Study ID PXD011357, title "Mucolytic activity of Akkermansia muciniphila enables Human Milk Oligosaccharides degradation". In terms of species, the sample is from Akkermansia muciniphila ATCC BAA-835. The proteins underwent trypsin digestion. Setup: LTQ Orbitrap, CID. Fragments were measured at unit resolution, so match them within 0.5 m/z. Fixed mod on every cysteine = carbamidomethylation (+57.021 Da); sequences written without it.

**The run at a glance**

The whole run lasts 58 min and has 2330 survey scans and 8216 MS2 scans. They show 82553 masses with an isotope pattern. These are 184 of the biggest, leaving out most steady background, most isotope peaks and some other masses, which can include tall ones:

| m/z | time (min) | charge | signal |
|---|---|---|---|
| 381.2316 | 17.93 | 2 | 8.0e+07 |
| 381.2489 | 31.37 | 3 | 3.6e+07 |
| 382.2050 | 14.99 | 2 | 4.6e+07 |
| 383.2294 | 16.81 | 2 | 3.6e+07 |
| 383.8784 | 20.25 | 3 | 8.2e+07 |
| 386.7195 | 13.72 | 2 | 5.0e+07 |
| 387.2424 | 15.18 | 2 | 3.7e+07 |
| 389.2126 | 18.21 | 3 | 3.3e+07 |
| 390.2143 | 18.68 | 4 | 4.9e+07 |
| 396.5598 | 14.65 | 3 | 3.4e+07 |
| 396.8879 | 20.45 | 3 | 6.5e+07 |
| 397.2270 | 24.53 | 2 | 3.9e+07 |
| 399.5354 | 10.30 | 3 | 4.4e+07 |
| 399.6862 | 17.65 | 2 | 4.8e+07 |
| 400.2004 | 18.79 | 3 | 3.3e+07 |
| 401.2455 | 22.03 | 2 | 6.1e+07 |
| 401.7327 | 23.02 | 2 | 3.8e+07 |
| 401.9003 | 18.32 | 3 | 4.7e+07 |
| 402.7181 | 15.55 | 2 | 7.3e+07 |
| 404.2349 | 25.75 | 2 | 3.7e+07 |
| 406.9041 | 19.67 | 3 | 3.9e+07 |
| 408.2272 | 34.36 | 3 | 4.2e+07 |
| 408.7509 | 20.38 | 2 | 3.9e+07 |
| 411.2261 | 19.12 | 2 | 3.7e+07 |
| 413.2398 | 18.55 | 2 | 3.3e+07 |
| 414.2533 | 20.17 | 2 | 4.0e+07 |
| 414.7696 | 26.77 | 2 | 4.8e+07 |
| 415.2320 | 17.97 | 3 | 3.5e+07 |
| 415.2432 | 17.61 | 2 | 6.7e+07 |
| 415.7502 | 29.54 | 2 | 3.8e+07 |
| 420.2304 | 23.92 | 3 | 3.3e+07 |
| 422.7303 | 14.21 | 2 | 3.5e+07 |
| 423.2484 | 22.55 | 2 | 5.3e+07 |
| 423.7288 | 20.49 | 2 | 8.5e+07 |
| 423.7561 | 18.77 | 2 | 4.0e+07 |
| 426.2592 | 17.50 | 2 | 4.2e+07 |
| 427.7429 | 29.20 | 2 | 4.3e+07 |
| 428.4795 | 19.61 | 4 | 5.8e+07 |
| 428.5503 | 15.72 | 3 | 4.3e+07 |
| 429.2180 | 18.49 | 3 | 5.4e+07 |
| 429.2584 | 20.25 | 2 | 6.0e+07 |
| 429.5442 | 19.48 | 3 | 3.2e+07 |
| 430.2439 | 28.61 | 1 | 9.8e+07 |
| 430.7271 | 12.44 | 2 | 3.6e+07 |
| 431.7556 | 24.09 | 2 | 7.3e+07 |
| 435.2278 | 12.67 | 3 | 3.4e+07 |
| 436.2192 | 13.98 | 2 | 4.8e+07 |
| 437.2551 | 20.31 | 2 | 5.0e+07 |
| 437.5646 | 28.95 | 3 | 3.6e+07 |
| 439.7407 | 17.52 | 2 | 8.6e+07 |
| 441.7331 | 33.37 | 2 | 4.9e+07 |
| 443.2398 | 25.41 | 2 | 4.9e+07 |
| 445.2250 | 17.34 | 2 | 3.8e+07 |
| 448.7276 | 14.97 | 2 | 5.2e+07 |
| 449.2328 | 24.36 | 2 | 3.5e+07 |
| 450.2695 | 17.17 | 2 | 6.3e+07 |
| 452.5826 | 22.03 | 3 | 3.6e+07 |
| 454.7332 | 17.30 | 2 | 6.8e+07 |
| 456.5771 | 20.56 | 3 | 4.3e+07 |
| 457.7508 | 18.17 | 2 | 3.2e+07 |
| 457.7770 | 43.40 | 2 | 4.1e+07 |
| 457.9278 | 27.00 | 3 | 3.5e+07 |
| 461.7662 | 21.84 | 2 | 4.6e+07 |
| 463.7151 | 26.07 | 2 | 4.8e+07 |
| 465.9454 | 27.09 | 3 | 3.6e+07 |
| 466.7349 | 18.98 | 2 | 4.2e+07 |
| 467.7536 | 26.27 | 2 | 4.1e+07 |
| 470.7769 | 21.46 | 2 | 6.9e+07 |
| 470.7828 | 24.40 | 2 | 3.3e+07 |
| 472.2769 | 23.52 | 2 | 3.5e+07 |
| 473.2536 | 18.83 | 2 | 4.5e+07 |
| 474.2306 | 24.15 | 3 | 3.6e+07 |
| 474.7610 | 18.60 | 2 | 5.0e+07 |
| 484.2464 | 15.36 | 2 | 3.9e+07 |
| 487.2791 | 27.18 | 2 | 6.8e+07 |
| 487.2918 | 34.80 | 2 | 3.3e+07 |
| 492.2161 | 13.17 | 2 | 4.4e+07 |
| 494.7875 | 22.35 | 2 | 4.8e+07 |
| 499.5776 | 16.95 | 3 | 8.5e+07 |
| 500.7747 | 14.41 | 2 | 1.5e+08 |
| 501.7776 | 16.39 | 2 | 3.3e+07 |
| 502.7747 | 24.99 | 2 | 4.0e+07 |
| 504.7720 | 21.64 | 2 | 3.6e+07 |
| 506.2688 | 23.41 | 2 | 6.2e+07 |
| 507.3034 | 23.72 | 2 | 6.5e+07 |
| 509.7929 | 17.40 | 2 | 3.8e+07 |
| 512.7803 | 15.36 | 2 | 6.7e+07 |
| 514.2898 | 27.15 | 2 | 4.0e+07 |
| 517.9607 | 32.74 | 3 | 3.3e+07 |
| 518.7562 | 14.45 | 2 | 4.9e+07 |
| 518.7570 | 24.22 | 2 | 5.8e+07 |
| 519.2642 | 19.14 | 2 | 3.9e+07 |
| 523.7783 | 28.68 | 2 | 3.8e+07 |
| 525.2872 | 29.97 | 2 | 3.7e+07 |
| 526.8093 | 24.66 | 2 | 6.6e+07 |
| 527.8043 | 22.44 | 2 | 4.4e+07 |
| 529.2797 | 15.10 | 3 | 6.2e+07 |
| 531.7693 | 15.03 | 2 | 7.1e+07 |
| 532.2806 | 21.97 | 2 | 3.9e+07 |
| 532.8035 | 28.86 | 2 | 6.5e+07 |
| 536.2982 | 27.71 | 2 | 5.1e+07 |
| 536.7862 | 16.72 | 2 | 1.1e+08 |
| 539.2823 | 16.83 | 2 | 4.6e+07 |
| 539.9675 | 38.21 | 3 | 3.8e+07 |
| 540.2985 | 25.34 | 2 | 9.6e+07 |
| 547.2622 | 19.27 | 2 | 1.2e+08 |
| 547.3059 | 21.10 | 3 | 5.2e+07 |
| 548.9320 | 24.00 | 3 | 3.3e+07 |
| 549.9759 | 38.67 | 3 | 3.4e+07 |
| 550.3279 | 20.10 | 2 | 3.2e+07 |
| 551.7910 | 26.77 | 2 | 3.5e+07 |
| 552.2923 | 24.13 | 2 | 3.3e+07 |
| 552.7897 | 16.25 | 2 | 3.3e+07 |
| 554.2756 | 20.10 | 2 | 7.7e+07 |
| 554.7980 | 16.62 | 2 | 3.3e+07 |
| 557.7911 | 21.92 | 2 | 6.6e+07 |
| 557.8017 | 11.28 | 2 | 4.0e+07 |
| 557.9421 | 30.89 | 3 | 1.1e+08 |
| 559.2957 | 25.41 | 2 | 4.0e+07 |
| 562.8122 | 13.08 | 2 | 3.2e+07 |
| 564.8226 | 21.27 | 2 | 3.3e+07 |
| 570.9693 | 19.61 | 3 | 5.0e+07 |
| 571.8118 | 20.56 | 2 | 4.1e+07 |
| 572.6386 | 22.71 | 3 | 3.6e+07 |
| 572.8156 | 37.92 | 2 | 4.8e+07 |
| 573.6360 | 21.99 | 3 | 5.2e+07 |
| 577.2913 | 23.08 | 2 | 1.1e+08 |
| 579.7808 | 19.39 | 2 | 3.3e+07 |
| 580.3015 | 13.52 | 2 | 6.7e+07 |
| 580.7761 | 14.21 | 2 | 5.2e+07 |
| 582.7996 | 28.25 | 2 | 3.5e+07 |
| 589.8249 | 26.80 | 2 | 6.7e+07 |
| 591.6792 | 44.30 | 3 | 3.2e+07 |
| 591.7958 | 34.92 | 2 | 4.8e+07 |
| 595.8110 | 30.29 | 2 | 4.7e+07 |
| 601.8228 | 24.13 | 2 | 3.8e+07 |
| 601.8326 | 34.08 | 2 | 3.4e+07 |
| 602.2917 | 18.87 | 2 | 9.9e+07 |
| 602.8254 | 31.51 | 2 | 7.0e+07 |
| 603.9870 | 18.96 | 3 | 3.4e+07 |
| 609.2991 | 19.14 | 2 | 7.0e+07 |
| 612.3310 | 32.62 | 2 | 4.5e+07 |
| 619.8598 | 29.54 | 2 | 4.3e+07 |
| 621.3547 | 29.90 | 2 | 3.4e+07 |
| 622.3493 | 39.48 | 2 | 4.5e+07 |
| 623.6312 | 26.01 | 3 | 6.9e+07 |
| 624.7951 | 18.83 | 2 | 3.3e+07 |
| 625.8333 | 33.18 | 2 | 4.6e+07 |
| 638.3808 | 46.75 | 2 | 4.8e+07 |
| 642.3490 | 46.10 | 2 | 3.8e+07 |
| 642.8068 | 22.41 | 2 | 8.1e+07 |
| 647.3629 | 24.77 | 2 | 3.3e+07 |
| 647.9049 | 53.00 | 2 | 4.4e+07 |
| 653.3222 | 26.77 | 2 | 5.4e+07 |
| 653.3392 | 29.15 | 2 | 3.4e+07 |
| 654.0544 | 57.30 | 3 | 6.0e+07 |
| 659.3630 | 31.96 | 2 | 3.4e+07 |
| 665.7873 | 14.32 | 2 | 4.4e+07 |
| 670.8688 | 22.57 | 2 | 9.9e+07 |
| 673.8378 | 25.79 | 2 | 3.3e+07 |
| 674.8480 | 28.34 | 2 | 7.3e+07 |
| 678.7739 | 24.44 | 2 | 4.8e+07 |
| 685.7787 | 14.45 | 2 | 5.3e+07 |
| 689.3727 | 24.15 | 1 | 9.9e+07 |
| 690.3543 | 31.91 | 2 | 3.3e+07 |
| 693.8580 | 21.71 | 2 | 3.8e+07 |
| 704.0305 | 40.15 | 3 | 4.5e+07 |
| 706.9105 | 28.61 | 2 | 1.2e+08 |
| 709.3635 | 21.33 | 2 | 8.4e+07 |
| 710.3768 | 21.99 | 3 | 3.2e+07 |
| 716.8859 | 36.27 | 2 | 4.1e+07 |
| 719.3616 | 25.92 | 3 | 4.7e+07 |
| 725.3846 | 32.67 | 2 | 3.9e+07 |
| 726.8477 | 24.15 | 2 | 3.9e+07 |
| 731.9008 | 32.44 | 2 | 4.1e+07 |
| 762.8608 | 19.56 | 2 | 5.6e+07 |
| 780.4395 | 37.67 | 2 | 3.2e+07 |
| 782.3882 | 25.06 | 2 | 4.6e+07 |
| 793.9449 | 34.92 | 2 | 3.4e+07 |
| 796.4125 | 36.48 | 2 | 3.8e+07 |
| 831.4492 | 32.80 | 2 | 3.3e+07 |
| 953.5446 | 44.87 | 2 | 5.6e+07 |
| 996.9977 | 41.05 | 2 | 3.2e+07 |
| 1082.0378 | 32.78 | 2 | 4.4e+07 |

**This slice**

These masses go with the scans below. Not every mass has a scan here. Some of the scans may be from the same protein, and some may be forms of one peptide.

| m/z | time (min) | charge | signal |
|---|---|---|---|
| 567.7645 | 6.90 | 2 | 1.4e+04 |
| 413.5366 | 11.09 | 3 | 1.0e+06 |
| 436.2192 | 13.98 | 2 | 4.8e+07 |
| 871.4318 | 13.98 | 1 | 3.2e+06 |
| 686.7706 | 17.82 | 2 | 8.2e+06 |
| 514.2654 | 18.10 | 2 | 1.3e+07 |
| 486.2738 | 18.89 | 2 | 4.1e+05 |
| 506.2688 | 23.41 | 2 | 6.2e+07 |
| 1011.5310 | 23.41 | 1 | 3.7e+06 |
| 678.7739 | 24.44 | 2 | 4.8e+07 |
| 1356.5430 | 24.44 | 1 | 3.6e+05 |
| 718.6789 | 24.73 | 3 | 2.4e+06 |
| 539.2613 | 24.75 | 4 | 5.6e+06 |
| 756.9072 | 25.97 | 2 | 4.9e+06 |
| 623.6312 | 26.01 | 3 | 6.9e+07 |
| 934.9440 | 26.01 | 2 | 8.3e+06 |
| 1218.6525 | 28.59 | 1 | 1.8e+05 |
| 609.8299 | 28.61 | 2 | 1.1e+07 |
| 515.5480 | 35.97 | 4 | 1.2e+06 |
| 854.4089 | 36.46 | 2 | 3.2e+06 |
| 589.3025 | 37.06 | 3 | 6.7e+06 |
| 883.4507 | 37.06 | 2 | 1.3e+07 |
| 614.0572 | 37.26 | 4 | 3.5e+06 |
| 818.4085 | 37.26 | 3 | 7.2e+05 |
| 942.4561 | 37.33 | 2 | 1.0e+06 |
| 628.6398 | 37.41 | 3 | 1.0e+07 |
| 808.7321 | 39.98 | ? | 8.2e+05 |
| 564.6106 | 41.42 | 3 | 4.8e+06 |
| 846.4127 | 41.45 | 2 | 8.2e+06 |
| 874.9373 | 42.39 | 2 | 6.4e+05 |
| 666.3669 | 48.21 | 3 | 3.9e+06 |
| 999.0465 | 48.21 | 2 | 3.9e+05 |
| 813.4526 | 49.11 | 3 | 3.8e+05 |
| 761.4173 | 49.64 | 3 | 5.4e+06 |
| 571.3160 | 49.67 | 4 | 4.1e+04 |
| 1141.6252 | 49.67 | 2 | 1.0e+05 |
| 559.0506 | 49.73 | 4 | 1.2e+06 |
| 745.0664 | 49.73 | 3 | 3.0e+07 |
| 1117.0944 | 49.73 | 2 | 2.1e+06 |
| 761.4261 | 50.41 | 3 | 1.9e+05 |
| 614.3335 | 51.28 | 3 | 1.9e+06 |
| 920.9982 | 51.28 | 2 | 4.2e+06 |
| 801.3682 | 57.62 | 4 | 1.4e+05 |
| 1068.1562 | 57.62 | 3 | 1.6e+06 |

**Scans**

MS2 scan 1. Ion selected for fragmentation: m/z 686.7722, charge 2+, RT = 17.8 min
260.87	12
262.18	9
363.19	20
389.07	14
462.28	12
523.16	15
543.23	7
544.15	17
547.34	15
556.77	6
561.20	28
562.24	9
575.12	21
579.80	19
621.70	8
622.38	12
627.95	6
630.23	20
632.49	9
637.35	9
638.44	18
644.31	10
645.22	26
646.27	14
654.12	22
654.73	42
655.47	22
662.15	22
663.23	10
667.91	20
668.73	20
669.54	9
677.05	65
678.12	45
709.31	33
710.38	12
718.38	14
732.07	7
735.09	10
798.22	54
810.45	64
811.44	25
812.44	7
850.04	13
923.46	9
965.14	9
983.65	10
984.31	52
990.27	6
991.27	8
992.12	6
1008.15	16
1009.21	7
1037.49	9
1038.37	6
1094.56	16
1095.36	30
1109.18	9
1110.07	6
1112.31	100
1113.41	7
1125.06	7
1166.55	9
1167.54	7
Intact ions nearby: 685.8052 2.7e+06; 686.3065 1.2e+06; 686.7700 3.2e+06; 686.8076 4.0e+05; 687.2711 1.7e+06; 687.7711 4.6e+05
Peak assignments:
y4+	523.16
y5+	638.44
y6+	798.22
y7+	984.31
y8+	1112.31
y8++	556.77
y9++	630.23
b2+	260.87
b3+	389.07
b4+	575.12
b5+	735.09
b7+	965.14
y8-NH3+	1095.36
a4+	547.34
y8+ iso1	1113.41
Call: LM[Oxidation]QWCDDCTK
How sure: confident

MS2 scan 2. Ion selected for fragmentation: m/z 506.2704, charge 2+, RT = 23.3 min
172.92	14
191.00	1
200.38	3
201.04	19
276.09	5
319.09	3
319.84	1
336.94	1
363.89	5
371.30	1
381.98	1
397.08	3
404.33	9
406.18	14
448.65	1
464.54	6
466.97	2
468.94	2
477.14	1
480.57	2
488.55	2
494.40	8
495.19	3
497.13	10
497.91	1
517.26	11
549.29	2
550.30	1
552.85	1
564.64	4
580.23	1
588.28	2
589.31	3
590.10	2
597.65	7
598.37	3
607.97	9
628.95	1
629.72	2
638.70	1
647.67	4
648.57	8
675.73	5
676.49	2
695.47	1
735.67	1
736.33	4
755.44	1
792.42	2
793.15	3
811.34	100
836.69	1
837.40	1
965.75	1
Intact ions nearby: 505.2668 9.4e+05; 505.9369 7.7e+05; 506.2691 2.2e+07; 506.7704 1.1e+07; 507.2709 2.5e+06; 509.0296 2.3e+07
Peak assignments:
y2+	276.09
y3+	404.33
y4+	517.26
y6+	811.34
y6++	406.18
b2+	201.04
b4+	495.19
b6+	736.33
b7+	837.40
precursor-H2O++	497.13
Call: TVYMLQTR
How sure: confident

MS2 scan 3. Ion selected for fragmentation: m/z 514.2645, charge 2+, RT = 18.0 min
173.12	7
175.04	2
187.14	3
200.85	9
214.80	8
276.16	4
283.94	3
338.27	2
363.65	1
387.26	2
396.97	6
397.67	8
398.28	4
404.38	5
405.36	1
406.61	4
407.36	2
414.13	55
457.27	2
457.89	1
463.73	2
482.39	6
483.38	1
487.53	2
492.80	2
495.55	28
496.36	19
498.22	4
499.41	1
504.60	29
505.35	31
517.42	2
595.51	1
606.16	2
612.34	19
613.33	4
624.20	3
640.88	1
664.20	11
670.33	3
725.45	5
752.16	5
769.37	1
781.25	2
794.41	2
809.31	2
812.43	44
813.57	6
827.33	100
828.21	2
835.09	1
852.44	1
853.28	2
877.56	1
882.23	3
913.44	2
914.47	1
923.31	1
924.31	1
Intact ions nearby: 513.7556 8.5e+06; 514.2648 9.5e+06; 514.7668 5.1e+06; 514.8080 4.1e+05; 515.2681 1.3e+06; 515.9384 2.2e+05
Compared with scan 2, the neutral mass is about 15.99 Da heavier. Recurring here: scan 2's b2+ and y2+. Moved by the same mass, divided by the ion's charge: that scan's b6+ to 752.16, y6+ to 827.33, y6++ to 414.13.
Peak assignments:
y2+	276.16
y5+	664.20
y6+	827.33
y6++	414.13
y7++	463.73
b2+	200.85
b5+	624.20
b6+	752.16
y6-H2O+	809.31
a2+	173.12
precursor-H2O++	505.35
y6+ iso1	828.21
Call: TVYM[Oxidation]LQTR
How sure: confident

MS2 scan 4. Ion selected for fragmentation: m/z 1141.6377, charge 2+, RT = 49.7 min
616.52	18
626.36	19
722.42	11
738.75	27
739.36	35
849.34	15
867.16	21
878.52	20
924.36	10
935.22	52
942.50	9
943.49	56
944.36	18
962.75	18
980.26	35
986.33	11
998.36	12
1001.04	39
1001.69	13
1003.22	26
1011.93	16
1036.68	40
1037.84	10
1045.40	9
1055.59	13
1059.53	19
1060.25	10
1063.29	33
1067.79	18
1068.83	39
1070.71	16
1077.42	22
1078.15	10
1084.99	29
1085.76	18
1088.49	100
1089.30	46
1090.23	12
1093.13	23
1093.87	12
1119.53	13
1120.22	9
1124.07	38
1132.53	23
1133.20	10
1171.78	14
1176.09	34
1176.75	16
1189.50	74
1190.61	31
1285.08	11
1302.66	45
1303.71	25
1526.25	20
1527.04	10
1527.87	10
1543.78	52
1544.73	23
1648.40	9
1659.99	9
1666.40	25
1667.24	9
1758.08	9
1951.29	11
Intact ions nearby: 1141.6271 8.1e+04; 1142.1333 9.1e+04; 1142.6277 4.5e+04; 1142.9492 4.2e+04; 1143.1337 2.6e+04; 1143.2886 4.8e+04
Peak assignments:
y7+	878.52
y9+	1088.49
y10+	1189.50
y11+	1302.66
y13+	1543.78
y15+	1758.08
y16++	943.49
y17++	1001.04
y18++	1036.68
y19++	1084.99
b7+	739.36
b8+	867.16
b9+	980.26
b18++	1011.93
b19++	1068.83
b8-H2O+	849.34
precursor-H2O++	1132.53
y9+ iso1	1089.30
y10+ iso1	1190.61
y11+ iso1	1303.71
y13+ iso1	1544.73
Call: IPADQVDQLLTPIFDREAIK
How sure: probable

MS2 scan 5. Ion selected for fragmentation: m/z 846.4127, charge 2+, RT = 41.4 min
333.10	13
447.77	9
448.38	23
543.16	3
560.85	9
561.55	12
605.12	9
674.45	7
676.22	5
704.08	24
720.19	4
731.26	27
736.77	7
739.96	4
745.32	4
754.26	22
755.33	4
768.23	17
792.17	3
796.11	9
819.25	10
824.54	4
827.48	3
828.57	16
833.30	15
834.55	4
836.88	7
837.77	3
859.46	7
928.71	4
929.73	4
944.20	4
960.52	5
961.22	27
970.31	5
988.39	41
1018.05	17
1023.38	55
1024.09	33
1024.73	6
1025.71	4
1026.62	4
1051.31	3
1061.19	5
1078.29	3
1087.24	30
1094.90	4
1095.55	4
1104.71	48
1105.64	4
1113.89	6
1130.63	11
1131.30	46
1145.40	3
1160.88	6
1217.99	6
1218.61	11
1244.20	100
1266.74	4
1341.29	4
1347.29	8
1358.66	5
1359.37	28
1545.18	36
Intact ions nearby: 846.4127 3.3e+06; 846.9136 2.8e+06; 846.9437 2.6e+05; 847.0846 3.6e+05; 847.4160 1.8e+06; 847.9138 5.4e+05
Peak assignments:
y2+	333.10
y3+	447.77
y4+	560.85
y6+	731.26
y7+	859.46
y8+	988.39
y9+	1087.24
y10+	1218.61
y12++	754.26
b5+	605.12
b6+	704.08
b7+	833.30
b8+	961.22
b9+	1018.05
b10+	1131.30
b11+	1244.20
b12+	1359.37
y4-H2O+	543.16
y8-H2O+	970.31
b8-NH3+	944.20
b12-H2O+	1341.29
a6+	676.22
Call: IACEMVEQGLIDWK
How sure: confident

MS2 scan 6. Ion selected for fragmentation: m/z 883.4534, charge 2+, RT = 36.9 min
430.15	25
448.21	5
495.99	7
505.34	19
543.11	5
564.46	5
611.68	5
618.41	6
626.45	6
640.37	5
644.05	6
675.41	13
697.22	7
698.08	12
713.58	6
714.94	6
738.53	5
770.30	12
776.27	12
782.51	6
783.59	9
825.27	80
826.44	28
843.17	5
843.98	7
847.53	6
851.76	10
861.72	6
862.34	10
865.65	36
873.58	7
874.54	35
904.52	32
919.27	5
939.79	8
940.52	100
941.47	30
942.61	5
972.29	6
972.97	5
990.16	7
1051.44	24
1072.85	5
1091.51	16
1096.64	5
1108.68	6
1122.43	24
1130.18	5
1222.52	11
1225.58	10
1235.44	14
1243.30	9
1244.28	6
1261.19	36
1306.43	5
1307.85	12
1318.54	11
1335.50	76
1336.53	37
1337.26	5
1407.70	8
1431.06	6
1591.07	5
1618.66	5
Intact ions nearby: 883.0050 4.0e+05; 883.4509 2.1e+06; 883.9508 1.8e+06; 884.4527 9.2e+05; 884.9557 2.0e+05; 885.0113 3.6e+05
Peak assignments:
y3+	448.21
y4+	505.34
y6+	675.41
y7+	776.27
y8+	847.53
y9+	904.52
y10+	1051.44
y11+	1122.43
y12+	1235.44
y14+	1407.70
b6+	644.05
b8+	862.34
b9+	919.27
b11+	1091.51
b14+	1318.54
y3-H2O+	430.15
b7-H2O+	697.22
b7-NH3+	698.08
b10-H2O+	972.29
precursor-H2O++	874.54
Call: QTETAIAFGATGIGLCR
How sure: confident

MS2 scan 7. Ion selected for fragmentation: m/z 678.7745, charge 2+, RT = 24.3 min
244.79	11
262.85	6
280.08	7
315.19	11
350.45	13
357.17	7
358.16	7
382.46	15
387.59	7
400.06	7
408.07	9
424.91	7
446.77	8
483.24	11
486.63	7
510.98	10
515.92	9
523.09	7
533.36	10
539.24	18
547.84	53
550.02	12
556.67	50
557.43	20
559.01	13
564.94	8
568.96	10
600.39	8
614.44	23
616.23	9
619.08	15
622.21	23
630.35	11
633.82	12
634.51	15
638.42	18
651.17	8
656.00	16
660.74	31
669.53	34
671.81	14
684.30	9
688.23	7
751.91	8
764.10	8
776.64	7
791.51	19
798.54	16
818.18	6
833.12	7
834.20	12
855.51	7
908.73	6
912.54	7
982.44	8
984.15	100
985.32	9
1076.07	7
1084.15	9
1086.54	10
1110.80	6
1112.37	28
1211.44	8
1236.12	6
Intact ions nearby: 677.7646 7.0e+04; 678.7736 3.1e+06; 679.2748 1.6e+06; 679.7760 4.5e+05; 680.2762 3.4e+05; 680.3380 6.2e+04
Relative to scan 1, this peptide measures about 16.00 Da lighter. Recurring here: scan 1's y4+, y7+, y8+ and y8++. Shifted by that mass, divided by the ion's charge: scan 1's b2+ to 244.79, b4+ to 559.01, y9++ to 622.21.
Peak assignments:
y3+	408.07
y4+	523.09
y7+	984.15
y8+	1112.37
y8++	556.67
y9++	622.21
b2+	244.79
b4+	559.01
b6+	834.20
y8-H2O++	547.84
precursor-H2O++	669.53
y7+ iso1	985.32
Call: LMQWCDDCTK
How sure: confident

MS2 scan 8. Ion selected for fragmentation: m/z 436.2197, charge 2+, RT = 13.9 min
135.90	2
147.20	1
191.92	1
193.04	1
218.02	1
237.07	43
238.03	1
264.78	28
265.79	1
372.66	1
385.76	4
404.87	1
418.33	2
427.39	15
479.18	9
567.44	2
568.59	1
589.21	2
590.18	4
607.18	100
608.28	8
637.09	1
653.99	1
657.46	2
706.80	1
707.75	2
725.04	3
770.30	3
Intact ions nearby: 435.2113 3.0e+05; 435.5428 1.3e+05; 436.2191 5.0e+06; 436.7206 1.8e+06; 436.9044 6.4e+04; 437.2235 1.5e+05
Peak assignments:
y4+	479.18
y5+	607.18
y6+	770.30
y6++	385.76
b2+	264.78
b6+	725.04
y5-NH3+	590.18
a2+	237.07
precursor-H2O++	427.39
y5+ iso1	608.28
Call: TYQNFAK
How sure: confident

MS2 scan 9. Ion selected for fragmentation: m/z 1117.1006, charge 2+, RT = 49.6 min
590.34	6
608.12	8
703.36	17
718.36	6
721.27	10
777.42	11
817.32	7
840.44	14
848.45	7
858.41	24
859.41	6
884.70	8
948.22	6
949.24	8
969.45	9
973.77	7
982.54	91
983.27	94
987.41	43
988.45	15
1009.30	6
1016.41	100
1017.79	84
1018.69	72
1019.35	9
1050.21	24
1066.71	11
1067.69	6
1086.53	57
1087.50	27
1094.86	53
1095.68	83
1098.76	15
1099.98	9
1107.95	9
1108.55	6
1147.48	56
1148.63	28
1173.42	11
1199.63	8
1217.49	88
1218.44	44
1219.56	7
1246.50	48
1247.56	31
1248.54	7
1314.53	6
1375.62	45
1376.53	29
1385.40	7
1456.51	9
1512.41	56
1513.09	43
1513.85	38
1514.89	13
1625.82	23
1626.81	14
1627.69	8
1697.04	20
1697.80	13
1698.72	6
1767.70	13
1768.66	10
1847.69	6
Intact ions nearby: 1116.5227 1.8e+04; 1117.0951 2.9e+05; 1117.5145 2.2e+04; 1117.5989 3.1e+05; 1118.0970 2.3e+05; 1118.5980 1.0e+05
Peak assignments:
y6+	777.42
y7+	848.45
y9+	1016.41
y10+	1147.48
y11+	1246.50
y12+	1375.62
y13+	1512.41
y14+	1625.82
y15+	1697.04
y16+	1767.70
y16++	884.70
y18++	982.54
y19++	1017.79
y20++	1066.71
b7+	608.12
b8+	721.27
b9+	858.41
b10+	987.41
b11+	1086.53
b12+	1217.49
b13+	1314.53
b14+	1385.40
b15+	1456.51
b7-H2O+	590.34
b8-H2O+	703.36
b9-H2O+	840.44
b10-H2O+	969.45
b12-H2O+	1199.63
precursor-H2O++	1107.95
b9+ iso1	859.41
b10+ iso1	988.45
b11+ iso1	1087.50
y10+ iso1	1148.63
b12+ iso1	1218.44
y11+ iso1	1247.56
y12+ iso1	1376.53
y14+ iso1	1626.81
y16+ iso1	1768.66
Call: TPAPVAALHEVMPAAFNELVR
How sure: confident

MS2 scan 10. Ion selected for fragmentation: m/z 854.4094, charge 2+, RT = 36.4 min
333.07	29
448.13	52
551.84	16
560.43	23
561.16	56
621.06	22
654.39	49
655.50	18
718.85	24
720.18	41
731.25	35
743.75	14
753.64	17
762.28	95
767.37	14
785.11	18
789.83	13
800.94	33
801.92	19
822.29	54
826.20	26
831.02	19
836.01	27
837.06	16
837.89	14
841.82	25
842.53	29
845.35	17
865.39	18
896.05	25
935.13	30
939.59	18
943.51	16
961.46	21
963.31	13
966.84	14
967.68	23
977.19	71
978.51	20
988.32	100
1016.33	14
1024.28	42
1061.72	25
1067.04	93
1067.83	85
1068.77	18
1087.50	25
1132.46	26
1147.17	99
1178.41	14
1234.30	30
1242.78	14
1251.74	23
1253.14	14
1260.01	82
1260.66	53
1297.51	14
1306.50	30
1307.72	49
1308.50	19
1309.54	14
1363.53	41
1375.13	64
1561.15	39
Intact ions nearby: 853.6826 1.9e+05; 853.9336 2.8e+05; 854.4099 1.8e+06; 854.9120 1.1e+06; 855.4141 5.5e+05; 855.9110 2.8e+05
Relative to scan 5, the neutral mass is about 15.99 Da heavier. Shared peaks include that scan's y2+, y3+, y4+, y6+, y8+ and y9+. Moved by the same mass: that scan's b5+ to 621.06, b6+ to 720.18, b8+ to 977.19, b10+ to 1147.17, b11+ to 1260.66.
Peak assignments:
y2+	333.07
y3+	448.13
y4+	561.16
y6+	731.25
y8+	988.32
y9+	1087.50
y10+	1234.30
y11+	1363.53
y12++	762.28
b5+	621.06
b6+	720.18
b8+	977.19
b10+	1147.17
b11+	1260.66
b9-H2O+	1016.33
precursor-H2O++	845.35
Call: IACEM[Oxidation]VEQGLIDWK
How sure: confident

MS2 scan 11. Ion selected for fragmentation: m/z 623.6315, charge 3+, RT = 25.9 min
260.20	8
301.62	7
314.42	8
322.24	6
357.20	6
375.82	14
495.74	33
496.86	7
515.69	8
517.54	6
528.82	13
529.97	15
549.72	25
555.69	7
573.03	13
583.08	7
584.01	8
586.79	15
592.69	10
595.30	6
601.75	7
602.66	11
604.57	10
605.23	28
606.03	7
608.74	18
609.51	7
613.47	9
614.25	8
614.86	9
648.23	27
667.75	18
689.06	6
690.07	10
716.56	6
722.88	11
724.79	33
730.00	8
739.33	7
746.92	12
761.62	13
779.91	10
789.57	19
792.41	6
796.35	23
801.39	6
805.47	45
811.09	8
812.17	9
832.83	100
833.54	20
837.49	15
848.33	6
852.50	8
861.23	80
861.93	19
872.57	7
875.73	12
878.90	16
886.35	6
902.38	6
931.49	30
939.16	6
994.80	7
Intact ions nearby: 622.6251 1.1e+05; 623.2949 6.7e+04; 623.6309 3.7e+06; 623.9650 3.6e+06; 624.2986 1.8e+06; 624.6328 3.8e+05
Peak assignments:
y2+	260.20
y6+	648.23
y9++	495.74
y12++	667.75
y13++	724.79
y14++	789.57
y15++	832.83
y16++	861.23
b15++	805.47
y3-H2O+	357.20
b15-H2O++	796.35
Call: FGSEDVEDTKLSADDLK
How sure: confident

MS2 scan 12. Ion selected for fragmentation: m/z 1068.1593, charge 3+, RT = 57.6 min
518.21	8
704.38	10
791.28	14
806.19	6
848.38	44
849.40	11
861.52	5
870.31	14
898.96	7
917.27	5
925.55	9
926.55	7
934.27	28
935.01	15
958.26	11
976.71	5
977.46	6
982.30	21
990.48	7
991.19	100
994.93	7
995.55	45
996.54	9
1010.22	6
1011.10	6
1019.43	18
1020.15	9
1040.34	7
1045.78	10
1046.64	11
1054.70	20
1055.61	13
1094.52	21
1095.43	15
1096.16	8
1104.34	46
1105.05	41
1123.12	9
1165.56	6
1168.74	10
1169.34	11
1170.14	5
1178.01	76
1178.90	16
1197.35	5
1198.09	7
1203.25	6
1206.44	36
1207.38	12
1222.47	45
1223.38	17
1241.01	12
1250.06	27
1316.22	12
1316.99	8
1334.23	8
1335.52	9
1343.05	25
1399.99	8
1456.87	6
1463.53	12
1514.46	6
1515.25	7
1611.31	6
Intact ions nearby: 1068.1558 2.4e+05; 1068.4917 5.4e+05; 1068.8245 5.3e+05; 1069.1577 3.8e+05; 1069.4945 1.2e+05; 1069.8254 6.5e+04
Peak assignments:
y4+	518.21
y5+	704.38
y6+	791.28
y7+	848.38
y8+	995.55
y9+	1094.52
y10+	1165.56
y11+	1222.47
y12+	1335.52
y14+	1463.53
y17++	917.27
y20++	1123.12
y21++	1203.25
y23++	1316.22
b8+	958.26
b14++	870.31
b15++	898.96
b16++	934.27
b17++	991.19
b18++	1019.43
b20++	1104.34
b21++	1178.01
b22++	1206.44
b23++	1250.06
b24++	1343.05
y8-H2O+	977.46
b14-H2O++	861.52
b16-H2O++	925.55
b21-H2O++	1169.34
b23-H2O++	1241.01
b24-H2O++	1334.23
y7+ iso1	849.40
y8+ iso1	996.54
y9+ iso1	1095.43
y11+ iso1	1223.38
Call: TGHEFPECPWEQLQGAIGAVFGSWNNDR
How sure: confident

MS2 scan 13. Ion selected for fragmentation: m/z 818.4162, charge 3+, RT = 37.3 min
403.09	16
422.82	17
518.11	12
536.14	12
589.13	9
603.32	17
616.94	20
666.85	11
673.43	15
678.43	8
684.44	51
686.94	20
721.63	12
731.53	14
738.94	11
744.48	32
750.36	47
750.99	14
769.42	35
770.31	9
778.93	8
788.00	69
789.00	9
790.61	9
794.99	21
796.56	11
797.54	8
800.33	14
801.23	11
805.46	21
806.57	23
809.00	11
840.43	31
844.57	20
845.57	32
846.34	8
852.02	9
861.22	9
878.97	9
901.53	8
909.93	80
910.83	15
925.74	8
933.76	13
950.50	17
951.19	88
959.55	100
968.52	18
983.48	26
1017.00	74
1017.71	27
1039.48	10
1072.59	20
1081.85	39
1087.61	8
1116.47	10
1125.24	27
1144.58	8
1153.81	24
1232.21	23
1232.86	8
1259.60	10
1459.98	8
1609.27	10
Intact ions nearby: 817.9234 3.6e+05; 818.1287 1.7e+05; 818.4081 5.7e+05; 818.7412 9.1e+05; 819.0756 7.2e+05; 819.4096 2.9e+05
Against scan 11, the neutral mass is about 584.35 Da heavier. Recurring here: scan 11's b15++. Moved by the same mass, divided by the ion's charge: that scan's y2+ to 844.57 (y7+ here), y9++ to 788.00 (y14++ here), y13++ to 1017.00 (y18++ here), y14++ to 1081.85 (y19++ here), y15++ to 1125.24 (y20++ here).
Peak assignments:
y5+	603.32
y6+	731.53
y7+	844.57
y7++	422.82
y8+	959.55
y11++	616.94
y12++	673.43
y14++	788.00
y15++	845.57
y16++	909.93
y18++	1017.00
y18+++	678.43
y19++	1081.85
y19+++	721.63
y20++	1125.24
y20+++	750.36
y21++	1153.81
y21+++	769.42
b5+	536.14
b15++	805.46
b17++	925.74
y14-H2O++	778.93
y17-H2O++	950.50
y19-H2O++	1072.59
y21-H2O++	1144.58
b4-H2O+	403.09
b5-H2O+	518.11
b8-H2O+	861.22
b14-H2O++	738.94
b15-H2O++	796.56
b20-H2O++	1087.61
Call: FGSEDVEDTKLSADDLKELVSR
How sure: probable

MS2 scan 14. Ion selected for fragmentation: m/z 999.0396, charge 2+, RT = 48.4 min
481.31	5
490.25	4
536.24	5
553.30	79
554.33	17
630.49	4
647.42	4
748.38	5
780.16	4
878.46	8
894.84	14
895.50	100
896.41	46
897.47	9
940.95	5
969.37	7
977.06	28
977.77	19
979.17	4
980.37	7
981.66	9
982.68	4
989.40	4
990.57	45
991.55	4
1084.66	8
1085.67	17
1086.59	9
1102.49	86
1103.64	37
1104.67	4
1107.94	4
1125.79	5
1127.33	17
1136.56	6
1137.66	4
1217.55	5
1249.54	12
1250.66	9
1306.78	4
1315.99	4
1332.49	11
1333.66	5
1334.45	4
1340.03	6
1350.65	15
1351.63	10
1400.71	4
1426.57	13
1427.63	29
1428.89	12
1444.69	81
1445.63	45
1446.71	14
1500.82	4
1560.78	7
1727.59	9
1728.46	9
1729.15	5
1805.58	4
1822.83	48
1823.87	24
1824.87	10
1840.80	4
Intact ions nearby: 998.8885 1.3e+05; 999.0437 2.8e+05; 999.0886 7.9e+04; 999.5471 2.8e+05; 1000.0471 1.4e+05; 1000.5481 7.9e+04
Peak assignments:
y5+	647.42
y6+	748.38
y9+	1102.49
y10+	1217.55
y12+	1444.69
y15+	1727.59
y16+	1840.80
b5+	553.30
b8+	895.50
b10+	1136.56
b11+	1249.54
b12+	1350.65
b14+	1560.78
b16+	1822.83
y9-H2O+	1084.66
y12-H2O+	1426.57
y12-NH3+	1427.63
b5-NH3+	536.24
b8-NH3+	878.46
b12-H2O+	1332.49
b5+ iso1	554.33
b8+ iso1	896.41
y9+ iso1	1103.64
b10+ iso1	1137.66
b11+ iso1	1250.66
b12+ iso1	1351.63
y12+ iso1	1445.63
y15+ iso1	1728.46
b16+ iso1	1823.87
Call: RIPADQVDQLLTPIFDR
How sure: probable

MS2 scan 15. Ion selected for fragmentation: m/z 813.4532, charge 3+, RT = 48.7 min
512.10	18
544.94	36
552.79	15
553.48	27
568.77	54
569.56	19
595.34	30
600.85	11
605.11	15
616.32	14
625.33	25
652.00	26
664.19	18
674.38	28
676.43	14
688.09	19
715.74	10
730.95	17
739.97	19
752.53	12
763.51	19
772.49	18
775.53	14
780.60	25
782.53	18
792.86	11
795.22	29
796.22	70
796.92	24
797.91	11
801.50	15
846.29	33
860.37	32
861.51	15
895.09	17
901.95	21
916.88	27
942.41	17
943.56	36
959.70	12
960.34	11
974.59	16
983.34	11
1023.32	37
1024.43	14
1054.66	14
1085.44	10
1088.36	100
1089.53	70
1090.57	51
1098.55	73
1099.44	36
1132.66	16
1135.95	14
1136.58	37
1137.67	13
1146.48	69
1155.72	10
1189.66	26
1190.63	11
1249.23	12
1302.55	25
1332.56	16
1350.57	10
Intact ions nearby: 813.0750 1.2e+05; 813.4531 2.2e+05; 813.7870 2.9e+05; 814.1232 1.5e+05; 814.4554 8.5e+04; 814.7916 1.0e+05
Compared with scan 4, this peptide measures about 156.08 Da heavier. The peaks in common include that scan's y9+, y10+, y11+, y16++ and y19++. Shifted by that mass, divided by the ion's charge: scan 4's b8+ to 1023.32 (b9+ here), b9+ to 1136.58 (b10+ here), b19++ to 1146.48 (b20++ here).
Peak assignments:
y5+	616.32
y9+	1088.36
y9++	544.94
y10+	1189.66
y10++	595.34
y11+	1302.55
y11++	652.00
y16++	943.56
y19++	1085.44
b9+	1023.32
b10+	1136.58
b10++	568.77
b11++	625.33
b12+	1350.57
b18++	1054.66
b20++	1146.48
b9+ iso1	1024.43
y9+ iso1	1089.53
b10+ iso1	1137.67
y10+ iso1	1190.63
Call: RIPADQVDQLLTPIFDREAIK
How sure: confident

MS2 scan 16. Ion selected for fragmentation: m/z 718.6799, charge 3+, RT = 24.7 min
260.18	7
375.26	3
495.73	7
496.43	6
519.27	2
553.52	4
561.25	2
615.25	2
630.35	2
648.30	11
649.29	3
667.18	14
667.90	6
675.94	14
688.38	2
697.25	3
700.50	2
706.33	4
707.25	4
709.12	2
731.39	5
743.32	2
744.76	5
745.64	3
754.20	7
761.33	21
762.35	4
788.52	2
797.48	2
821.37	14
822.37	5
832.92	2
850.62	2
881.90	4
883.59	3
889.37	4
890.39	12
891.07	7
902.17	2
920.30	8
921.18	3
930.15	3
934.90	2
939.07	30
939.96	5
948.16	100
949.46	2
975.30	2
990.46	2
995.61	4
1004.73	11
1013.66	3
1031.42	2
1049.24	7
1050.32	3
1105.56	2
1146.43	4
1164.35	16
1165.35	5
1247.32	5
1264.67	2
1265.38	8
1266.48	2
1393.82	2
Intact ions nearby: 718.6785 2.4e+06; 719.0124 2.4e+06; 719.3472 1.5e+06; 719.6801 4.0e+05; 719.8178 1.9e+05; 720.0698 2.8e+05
Compared with scan 11, this peptide measures about 285.15 Da heavier. The peaks in common include scan 11's y2+, y6+ and y9++. Moved by the same mass, divided by the ion's charge: that scan's b15++ to 948.16 (b17++ here).
Peak assignments:
y2+	260.18
y3+	375.26
y5+	561.25
y6+	648.30
y7+	761.33
y8+	889.37
y9+	990.46
y9++	495.73
y10+	1105.56
y12++	667.18
y17++	934.90
y18+++	675.94
b6+	706.33
b7+	821.37
b8+	920.30
b9+	1049.24
b10+	1164.35
b11+	1265.38
b12++	697.25
b14++	797.48
b16++	890.39
b17++	948.16
b18++	1004.73
y7-H2O+	743.32
b10-H2O+	1146.43
b17-H2O++	939.07
y6+ iso1	649.29
y7+ iso1	762.35
b7+ iso1	822.37
b8+ iso1	921.18
b9+ iso1	1050.32
b10+ iso1	1165.35
b11+ iso1	1266.48
Call: ERFGSEDVEDTKLSADDLK
How sure: confident

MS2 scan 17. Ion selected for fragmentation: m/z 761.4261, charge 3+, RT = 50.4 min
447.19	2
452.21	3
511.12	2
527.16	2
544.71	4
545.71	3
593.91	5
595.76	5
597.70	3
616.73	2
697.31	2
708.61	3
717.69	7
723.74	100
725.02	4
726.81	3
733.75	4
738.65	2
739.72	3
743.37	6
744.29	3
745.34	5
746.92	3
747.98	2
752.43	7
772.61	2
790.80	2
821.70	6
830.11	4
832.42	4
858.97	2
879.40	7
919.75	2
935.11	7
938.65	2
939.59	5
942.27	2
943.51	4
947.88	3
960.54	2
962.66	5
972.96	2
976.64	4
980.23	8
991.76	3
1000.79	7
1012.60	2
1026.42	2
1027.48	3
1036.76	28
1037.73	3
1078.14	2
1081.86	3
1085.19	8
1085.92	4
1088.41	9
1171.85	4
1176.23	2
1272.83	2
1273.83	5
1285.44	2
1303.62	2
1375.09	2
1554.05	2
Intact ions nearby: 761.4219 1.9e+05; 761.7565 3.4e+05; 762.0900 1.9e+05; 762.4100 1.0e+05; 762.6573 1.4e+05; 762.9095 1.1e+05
Same neutral mass as scan 4, at another charge. The peaks in common include scan 4's y9+, y16++, y18++ and y19++.
Peak assignments:
y9+	1088.41
y12++	708.61
y13++	772.61
y14++	830.11
y15++	879.40
y16++	943.51
y18++	1036.76
y19++	1085.19
y19+++	723.74
b17++	976.64
Call: IPADQVDQLLTPIFDREAIK
How sure: probable

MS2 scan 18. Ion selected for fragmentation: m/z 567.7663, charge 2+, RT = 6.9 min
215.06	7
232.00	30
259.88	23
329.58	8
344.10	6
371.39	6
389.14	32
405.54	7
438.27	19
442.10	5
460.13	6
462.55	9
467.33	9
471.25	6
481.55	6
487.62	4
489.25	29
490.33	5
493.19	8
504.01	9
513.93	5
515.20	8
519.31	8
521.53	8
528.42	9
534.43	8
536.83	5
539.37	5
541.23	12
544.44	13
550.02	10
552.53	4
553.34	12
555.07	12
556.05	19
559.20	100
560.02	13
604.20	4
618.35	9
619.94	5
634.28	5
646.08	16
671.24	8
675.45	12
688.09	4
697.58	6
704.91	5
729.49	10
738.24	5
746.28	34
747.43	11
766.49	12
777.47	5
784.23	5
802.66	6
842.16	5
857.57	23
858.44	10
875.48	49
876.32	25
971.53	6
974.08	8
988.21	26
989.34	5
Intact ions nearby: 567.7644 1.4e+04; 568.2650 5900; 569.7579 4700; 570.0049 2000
Peak assignments:
y4+	489.25
y5+	604.20
y6+	675.45
y7+	746.28
y8+	875.48
y8++	438.27
b2+	259.88
b3+	389.14
b4+	460.13
b6+	646.08
b9+	988.21
y4-H2O+	471.25
b4-H2O+	442.10
b7-H2O+	784.23
b8-NH3+	842.16
a2+	232.00
y4+ iso1	490.33
y7+ iso1	747.43
y8+ iso1	876.32
b9+ iso1	989.34
Call: CVEAADRGEK
How sure: confident

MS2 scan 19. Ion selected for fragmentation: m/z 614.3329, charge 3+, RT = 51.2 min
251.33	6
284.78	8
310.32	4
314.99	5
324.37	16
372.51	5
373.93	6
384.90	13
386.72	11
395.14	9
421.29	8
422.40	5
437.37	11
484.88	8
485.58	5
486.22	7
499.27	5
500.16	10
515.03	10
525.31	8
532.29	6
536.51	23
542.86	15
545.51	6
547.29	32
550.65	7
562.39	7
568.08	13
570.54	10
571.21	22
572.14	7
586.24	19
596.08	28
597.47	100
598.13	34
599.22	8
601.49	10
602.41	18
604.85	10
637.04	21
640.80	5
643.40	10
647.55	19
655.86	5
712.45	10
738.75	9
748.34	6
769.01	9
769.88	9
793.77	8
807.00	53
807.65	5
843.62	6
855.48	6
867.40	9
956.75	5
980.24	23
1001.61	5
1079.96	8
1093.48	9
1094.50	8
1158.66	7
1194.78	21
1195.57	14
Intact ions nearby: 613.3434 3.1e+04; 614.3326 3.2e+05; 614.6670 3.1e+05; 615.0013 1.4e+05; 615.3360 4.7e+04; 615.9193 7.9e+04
Compared with scan 14, this peptide measures about 156.09 Da lighter. The peaks in common include scan 14's y5+ and y6+. Moved by the same mass: scan 14's b12+ to 1194.78 (b11+ here).
Peak assignments:
y3+	437.37
y5+	647.55
y5++	324.37
y6+	748.34
b5+	525.31
b8+	867.40
b10++	547.29
b11+	1194.78
b11++	597.47
y7-H2O+	843.62
y8-H2O+	956.75
y14-H2O++	807.00
Call: IPADQVDQLLTPIFDR
How sure: probable

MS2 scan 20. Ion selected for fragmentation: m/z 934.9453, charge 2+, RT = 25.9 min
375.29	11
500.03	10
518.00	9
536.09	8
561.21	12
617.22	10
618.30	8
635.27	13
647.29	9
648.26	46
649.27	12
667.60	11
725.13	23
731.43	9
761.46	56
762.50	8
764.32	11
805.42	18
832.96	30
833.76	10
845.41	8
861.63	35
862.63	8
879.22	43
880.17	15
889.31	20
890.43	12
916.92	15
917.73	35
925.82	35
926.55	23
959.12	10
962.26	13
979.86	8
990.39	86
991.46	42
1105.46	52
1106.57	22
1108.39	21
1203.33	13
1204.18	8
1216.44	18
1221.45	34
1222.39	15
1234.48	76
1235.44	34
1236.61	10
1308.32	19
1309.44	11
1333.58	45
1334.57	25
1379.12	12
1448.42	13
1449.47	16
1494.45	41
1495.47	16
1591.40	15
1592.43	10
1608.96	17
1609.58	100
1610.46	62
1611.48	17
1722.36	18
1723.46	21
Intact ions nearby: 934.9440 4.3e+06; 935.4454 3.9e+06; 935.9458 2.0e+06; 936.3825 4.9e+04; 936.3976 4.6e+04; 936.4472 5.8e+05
The same neutral mass as scan 11, at another charge and at about the same time. Shared peaks include scan 11's b15++, y6+ and y15++.
Peak assignments:
y5+	561.21
y6+	648.26
y7+	761.46
y8+	889.31
y9+	990.39
y10+	1105.46
y11+	1234.48
y12+	1333.58
y15++	832.96
b5+	536.09
b6+	635.27
b7+	764.32
b8+	879.22
b10+	1108.39
b11+	1221.45
b14+	1494.45
b15+	1609.58
b15++	805.42
y11-H2O+	1216.44
b5-H2O+	518.00
b6-H2O+	617.22
b9-H2O+	962.26
y16++ or b16++	861.63
precursor-H2O++	925.82
y6+ iso1	649.27
y7+ iso1	762.50
b8+ iso1	880.17
y8+ iso1	890.43
y9+ iso1	991.46
y10+ iso1	1106.57
b11+ iso1	1222.39
y11+ iso1	1235.44
y12+ iso1	1334.57
b14+ iso1	1495.47
b15+ iso1	1610.46
Call: FGSEDVEDTKLSADDLK
How sure: confident

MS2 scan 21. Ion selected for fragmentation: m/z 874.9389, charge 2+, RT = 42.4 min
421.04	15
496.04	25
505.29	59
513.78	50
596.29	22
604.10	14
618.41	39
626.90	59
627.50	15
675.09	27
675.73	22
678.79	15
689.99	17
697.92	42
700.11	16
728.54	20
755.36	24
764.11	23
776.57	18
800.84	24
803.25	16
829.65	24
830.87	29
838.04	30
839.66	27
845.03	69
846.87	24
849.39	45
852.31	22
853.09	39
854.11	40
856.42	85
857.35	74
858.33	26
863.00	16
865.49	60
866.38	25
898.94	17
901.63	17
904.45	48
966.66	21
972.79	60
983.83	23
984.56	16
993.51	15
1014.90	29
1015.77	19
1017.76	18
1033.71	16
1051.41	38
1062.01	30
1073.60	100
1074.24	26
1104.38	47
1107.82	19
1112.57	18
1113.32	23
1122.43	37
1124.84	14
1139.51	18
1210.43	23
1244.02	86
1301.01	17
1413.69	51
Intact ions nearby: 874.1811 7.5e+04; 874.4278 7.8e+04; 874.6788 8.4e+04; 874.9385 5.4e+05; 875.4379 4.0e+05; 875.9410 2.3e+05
Compared with scan 6, this peptide measures about 17.03 Da lighter. Recurring here: scan 6's y4+, y6+, y9+, y10+ and y11+. Moved by the same mass: that scan's b6+ to 626.90, b8+ to 845.03, b11+ to 1074.24.
Peak assignments:
y4+	505.29
y6+	675.09
y9+	904.45
y10+	1051.41
y11+	1122.43
b5+	513.78
b6+	626.90
b7+	697.92
b8+	845.03
b11+	1074.24
b5-H2O+	496.04
b12-H2O+	1113.32
y12++ or y5+	618.41
precursor-H2O++	865.49
Call: [Gln->pyro-Glu]-QTETAIAFGATGIGLCR
How sure: confident

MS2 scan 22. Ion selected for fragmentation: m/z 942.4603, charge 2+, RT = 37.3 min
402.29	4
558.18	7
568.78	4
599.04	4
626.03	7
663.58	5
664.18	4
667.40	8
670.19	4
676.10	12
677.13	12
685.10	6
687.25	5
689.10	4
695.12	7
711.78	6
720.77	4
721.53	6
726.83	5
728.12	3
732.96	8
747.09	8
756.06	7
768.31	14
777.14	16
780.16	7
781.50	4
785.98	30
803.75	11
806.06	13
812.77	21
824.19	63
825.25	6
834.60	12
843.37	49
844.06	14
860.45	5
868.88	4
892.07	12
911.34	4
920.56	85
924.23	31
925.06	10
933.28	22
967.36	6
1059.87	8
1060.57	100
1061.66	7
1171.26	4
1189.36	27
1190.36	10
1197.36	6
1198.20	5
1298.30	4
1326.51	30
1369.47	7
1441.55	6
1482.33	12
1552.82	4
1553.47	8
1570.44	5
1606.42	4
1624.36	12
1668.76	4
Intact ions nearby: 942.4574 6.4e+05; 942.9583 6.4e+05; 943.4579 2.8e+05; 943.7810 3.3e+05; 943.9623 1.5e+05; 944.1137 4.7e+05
Peak assignments:
y4+	402.29
y7+	687.25
y10+	1060.57
y11+	1189.36
y12+	1326.51
y12++	663.58
y13+	1441.55
y14+	1570.44
y14++	785.98
y15++	843.37
y16++	892.07
b5+	558.18
b6+	695.12
b7+	824.19
b10+	1197.36
b11+	1298.30
b12+	1369.47
b13+	1482.33
b15+	1624.36
b15++	812.77
y7-NH3+	670.19
b7-H2O+	806.06
b12-H2O++	676.10
b14-H2O++	768.31
b15-H2O+	1606.42
b15-H2O++	803.75
precursor-H2O++	933.28
b7+ iso1	825.25
y10+ iso1	1061.66
y11+ iso1	1190.36
b10+ iso1	1198.20
Call: TPDEDHEPFETAIAAIK
How sure: confident

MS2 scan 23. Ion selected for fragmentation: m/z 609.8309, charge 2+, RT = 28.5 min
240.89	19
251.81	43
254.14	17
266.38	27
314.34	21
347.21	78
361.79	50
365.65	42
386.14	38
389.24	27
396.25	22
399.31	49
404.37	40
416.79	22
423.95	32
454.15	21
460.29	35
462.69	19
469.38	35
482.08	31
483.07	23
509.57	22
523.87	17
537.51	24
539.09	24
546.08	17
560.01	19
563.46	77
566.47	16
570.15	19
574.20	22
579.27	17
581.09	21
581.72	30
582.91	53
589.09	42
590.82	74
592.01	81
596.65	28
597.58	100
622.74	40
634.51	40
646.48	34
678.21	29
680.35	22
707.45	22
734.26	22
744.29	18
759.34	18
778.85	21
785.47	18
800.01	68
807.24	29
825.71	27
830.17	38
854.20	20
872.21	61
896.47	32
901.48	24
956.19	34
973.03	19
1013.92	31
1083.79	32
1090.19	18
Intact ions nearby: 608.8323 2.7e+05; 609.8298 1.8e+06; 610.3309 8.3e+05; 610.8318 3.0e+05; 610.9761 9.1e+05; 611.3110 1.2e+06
Peak assignments:
y3+	347.21
y8+	830.17
y9+	901.48
b4+	389.24
b6+	589.09
b7+	646.48
y4+ or b5+	460.29
y7+ or b8+	759.34
Call: GM[Oxidation]IAAEGILTAR
How sure: probable

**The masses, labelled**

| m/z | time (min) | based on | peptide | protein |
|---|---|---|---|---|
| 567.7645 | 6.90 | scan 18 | CVEAADRGEK | Pyruvate, phosphate dikinase (B2UNS1) |
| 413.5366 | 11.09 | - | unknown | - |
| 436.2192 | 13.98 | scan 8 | TYQNFAK | Pyruvate, phosphate dikinase (B2UNS1) |
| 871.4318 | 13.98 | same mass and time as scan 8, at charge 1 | TYQNFAK | Pyruvate, phosphate dikinase (B2UNS1) |
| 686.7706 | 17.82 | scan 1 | LM[Oxidation]QWCDDCTK | Pyruvate, phosphate dikinase (B2UNS1) |
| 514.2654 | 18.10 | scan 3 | TVYM[Oxidation]LQTR | Pyruvate, phosphate dikinase (B2UNS1) |
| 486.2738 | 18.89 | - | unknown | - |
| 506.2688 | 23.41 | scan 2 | TVYMLQTR | Pyruvate, phosphate dikinase (B2UNS1) |
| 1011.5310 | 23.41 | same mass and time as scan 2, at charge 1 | TVYMLQTR | Pyruvate, phosphate dikinase (B2UNS1) |
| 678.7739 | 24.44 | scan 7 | LMQWCDDCTK | Pyruvate, phosphate dikinase (B2UNS1) |
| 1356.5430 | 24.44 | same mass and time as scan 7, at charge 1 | LMQWCDDCTK | Pyruvate, phosphate dikinase (B2UNS1) |
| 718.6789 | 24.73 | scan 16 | ERFGSEDVEDTKLSADDLK | Pyruvate, phosphate dikinase (B2UNS1) |
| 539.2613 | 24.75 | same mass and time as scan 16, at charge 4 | ERFGSEDVEDTKLSADDLK | Pyruvate, phosphate dikinase (B2UNS1) |
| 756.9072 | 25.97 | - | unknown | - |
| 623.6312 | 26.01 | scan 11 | FGSEDVEDTKLSADDLK | Pyruvate, phosphate dikinase (B2UNS1) |
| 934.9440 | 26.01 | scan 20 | FGSEDVEDTKLSADDLK | Pyruvate, phosphate dikinase (B2UNS1) |
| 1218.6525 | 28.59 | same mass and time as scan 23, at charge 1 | GM[Oxidation]IAAEGILTAR | Pyruvate, phosphate dikinase (B2UNS1) |
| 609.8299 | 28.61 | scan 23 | GM[Oxidation]IAAEGILTAR | Pyruvate, phosphate dikinase (B2UNS1) |
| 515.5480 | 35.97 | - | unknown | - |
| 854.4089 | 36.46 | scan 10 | IACEM[Oxidation]VEQGLIDWK | Pyruvate, phosphate dikinase (B2UNS1) |
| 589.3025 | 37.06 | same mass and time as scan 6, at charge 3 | QTETAIAFGATGIGLCR | Pyruvate, phosphate dikinase (B2UNS1) |
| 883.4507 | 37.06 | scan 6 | QTETAIAFGATGIGLCR | Pyruvate, phosphate dikinase (B2UNS1) |
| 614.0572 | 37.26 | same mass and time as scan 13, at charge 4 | FGSEDVEDTKLSADDLKELVSR | Pyruvate, phosphate dikinase (B2UNS1) |
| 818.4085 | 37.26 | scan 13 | FGSEDVEDTKLSADDLKELVSR | Pyruvate, phosphate dikinase (B2UNS1) |
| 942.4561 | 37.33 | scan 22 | TPDEDHEPFETAIAAIK | Pyruvate, phosphate dikinase (B2UNS1) |
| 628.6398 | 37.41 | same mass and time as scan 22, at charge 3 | TPDEDHEPFETAIAAIK | Pyruvate, phosphate dikinase (B2UNS1) |
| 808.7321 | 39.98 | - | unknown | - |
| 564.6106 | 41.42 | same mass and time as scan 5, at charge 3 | IACEMVEQGLIDWK | Pyruvate, phosphate dikinase (B2UNS1) |
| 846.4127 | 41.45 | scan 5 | IACEMVEQGLIDWK | Pyruvate, phosphate dikinase (B2UNS1) |
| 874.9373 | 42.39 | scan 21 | [Gln->pyro-Glu]-QTETAIAFGATGIGLCR | Pyruvate, phosphate dikinase (B2UNS1) |
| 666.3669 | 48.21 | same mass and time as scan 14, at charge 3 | RIPADQVDQLLTPIFDR | Pyruvate, phosphate dikinase (B2UNS1) |
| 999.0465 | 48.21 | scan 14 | RIPADQVDQLLTPIFDR | Pyruvate, phosphate dikinase (B2UNS1) |
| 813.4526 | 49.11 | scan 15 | RIPADQVDQLLTPIFDREAIK | Pyruvate, phosphate dikinase (B2UNS1) |
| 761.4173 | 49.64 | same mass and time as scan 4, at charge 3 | IPADQVDQLLTPIFDREAIK | Pyruvate, phosphate dikinase (B2UNS1) |
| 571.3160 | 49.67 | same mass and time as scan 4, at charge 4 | IPADQVDQLLTPIFDREAIK | Pyruvate, phosphate dikinase (B2UNS1) |
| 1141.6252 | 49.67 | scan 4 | IPADQVDQLLTPIFDREAIK | Pyruvate, phosphate dikinase (B2UNS1) |
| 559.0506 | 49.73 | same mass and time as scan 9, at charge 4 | TPAPVAALHEVMPAAFNELVR | Pyruvate, phosphate dikinase (B2UNS1) |
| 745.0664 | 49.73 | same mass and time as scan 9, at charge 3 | TPAPVAALHEVMPAAFNELVR | Pyruvate, phosphate dikinase (B2UNS1) |
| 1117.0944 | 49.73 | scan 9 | TPAPVAALHEVMPAAFNELVR | Pyruvate, phosphate dikinase (B2UNS1) |
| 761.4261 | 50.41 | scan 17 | IPADQVDQLLTPIFDREAIK | Pyruvate, phosphate dikinase (B2UNS1) |
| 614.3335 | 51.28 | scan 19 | IPADQVDQLLTPIFDR | Pyruvate, phosphate dikinase (B2UNS1) |
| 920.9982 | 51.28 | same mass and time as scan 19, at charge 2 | IPADQVDQLLTPIFDR | Pyruvate, phosphate dikinase (B2UNS1) |
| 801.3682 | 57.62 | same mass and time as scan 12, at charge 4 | TGHEFPECPWEQLQGAIGAVFGSWNNDR | Pyruvate, phosphate dikinase (B2UNS1) |
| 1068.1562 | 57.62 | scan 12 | TGHEFPECPWEQLQGAIGAVFGSWNNDR | Pyruvate, phosphate dikinase (B2UNS1) |

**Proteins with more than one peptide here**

- Scans 1, 2, 3, 4, 5, 6, 7, 8, 9, 10, 11, 12, 13, 14, 15, 16, 17, 18, 19, 20, 21, 22 and 23: 17 peptides of Pyruvate, phosphate dikinase (Amuc_1974, B2UNS1). These scans cover residues 166-182, 184-207, 216-243, 311-331, 354-361, 373-386, 391-411, 438-447, 462-473, 557-573 and 585-601 of its 914 residues.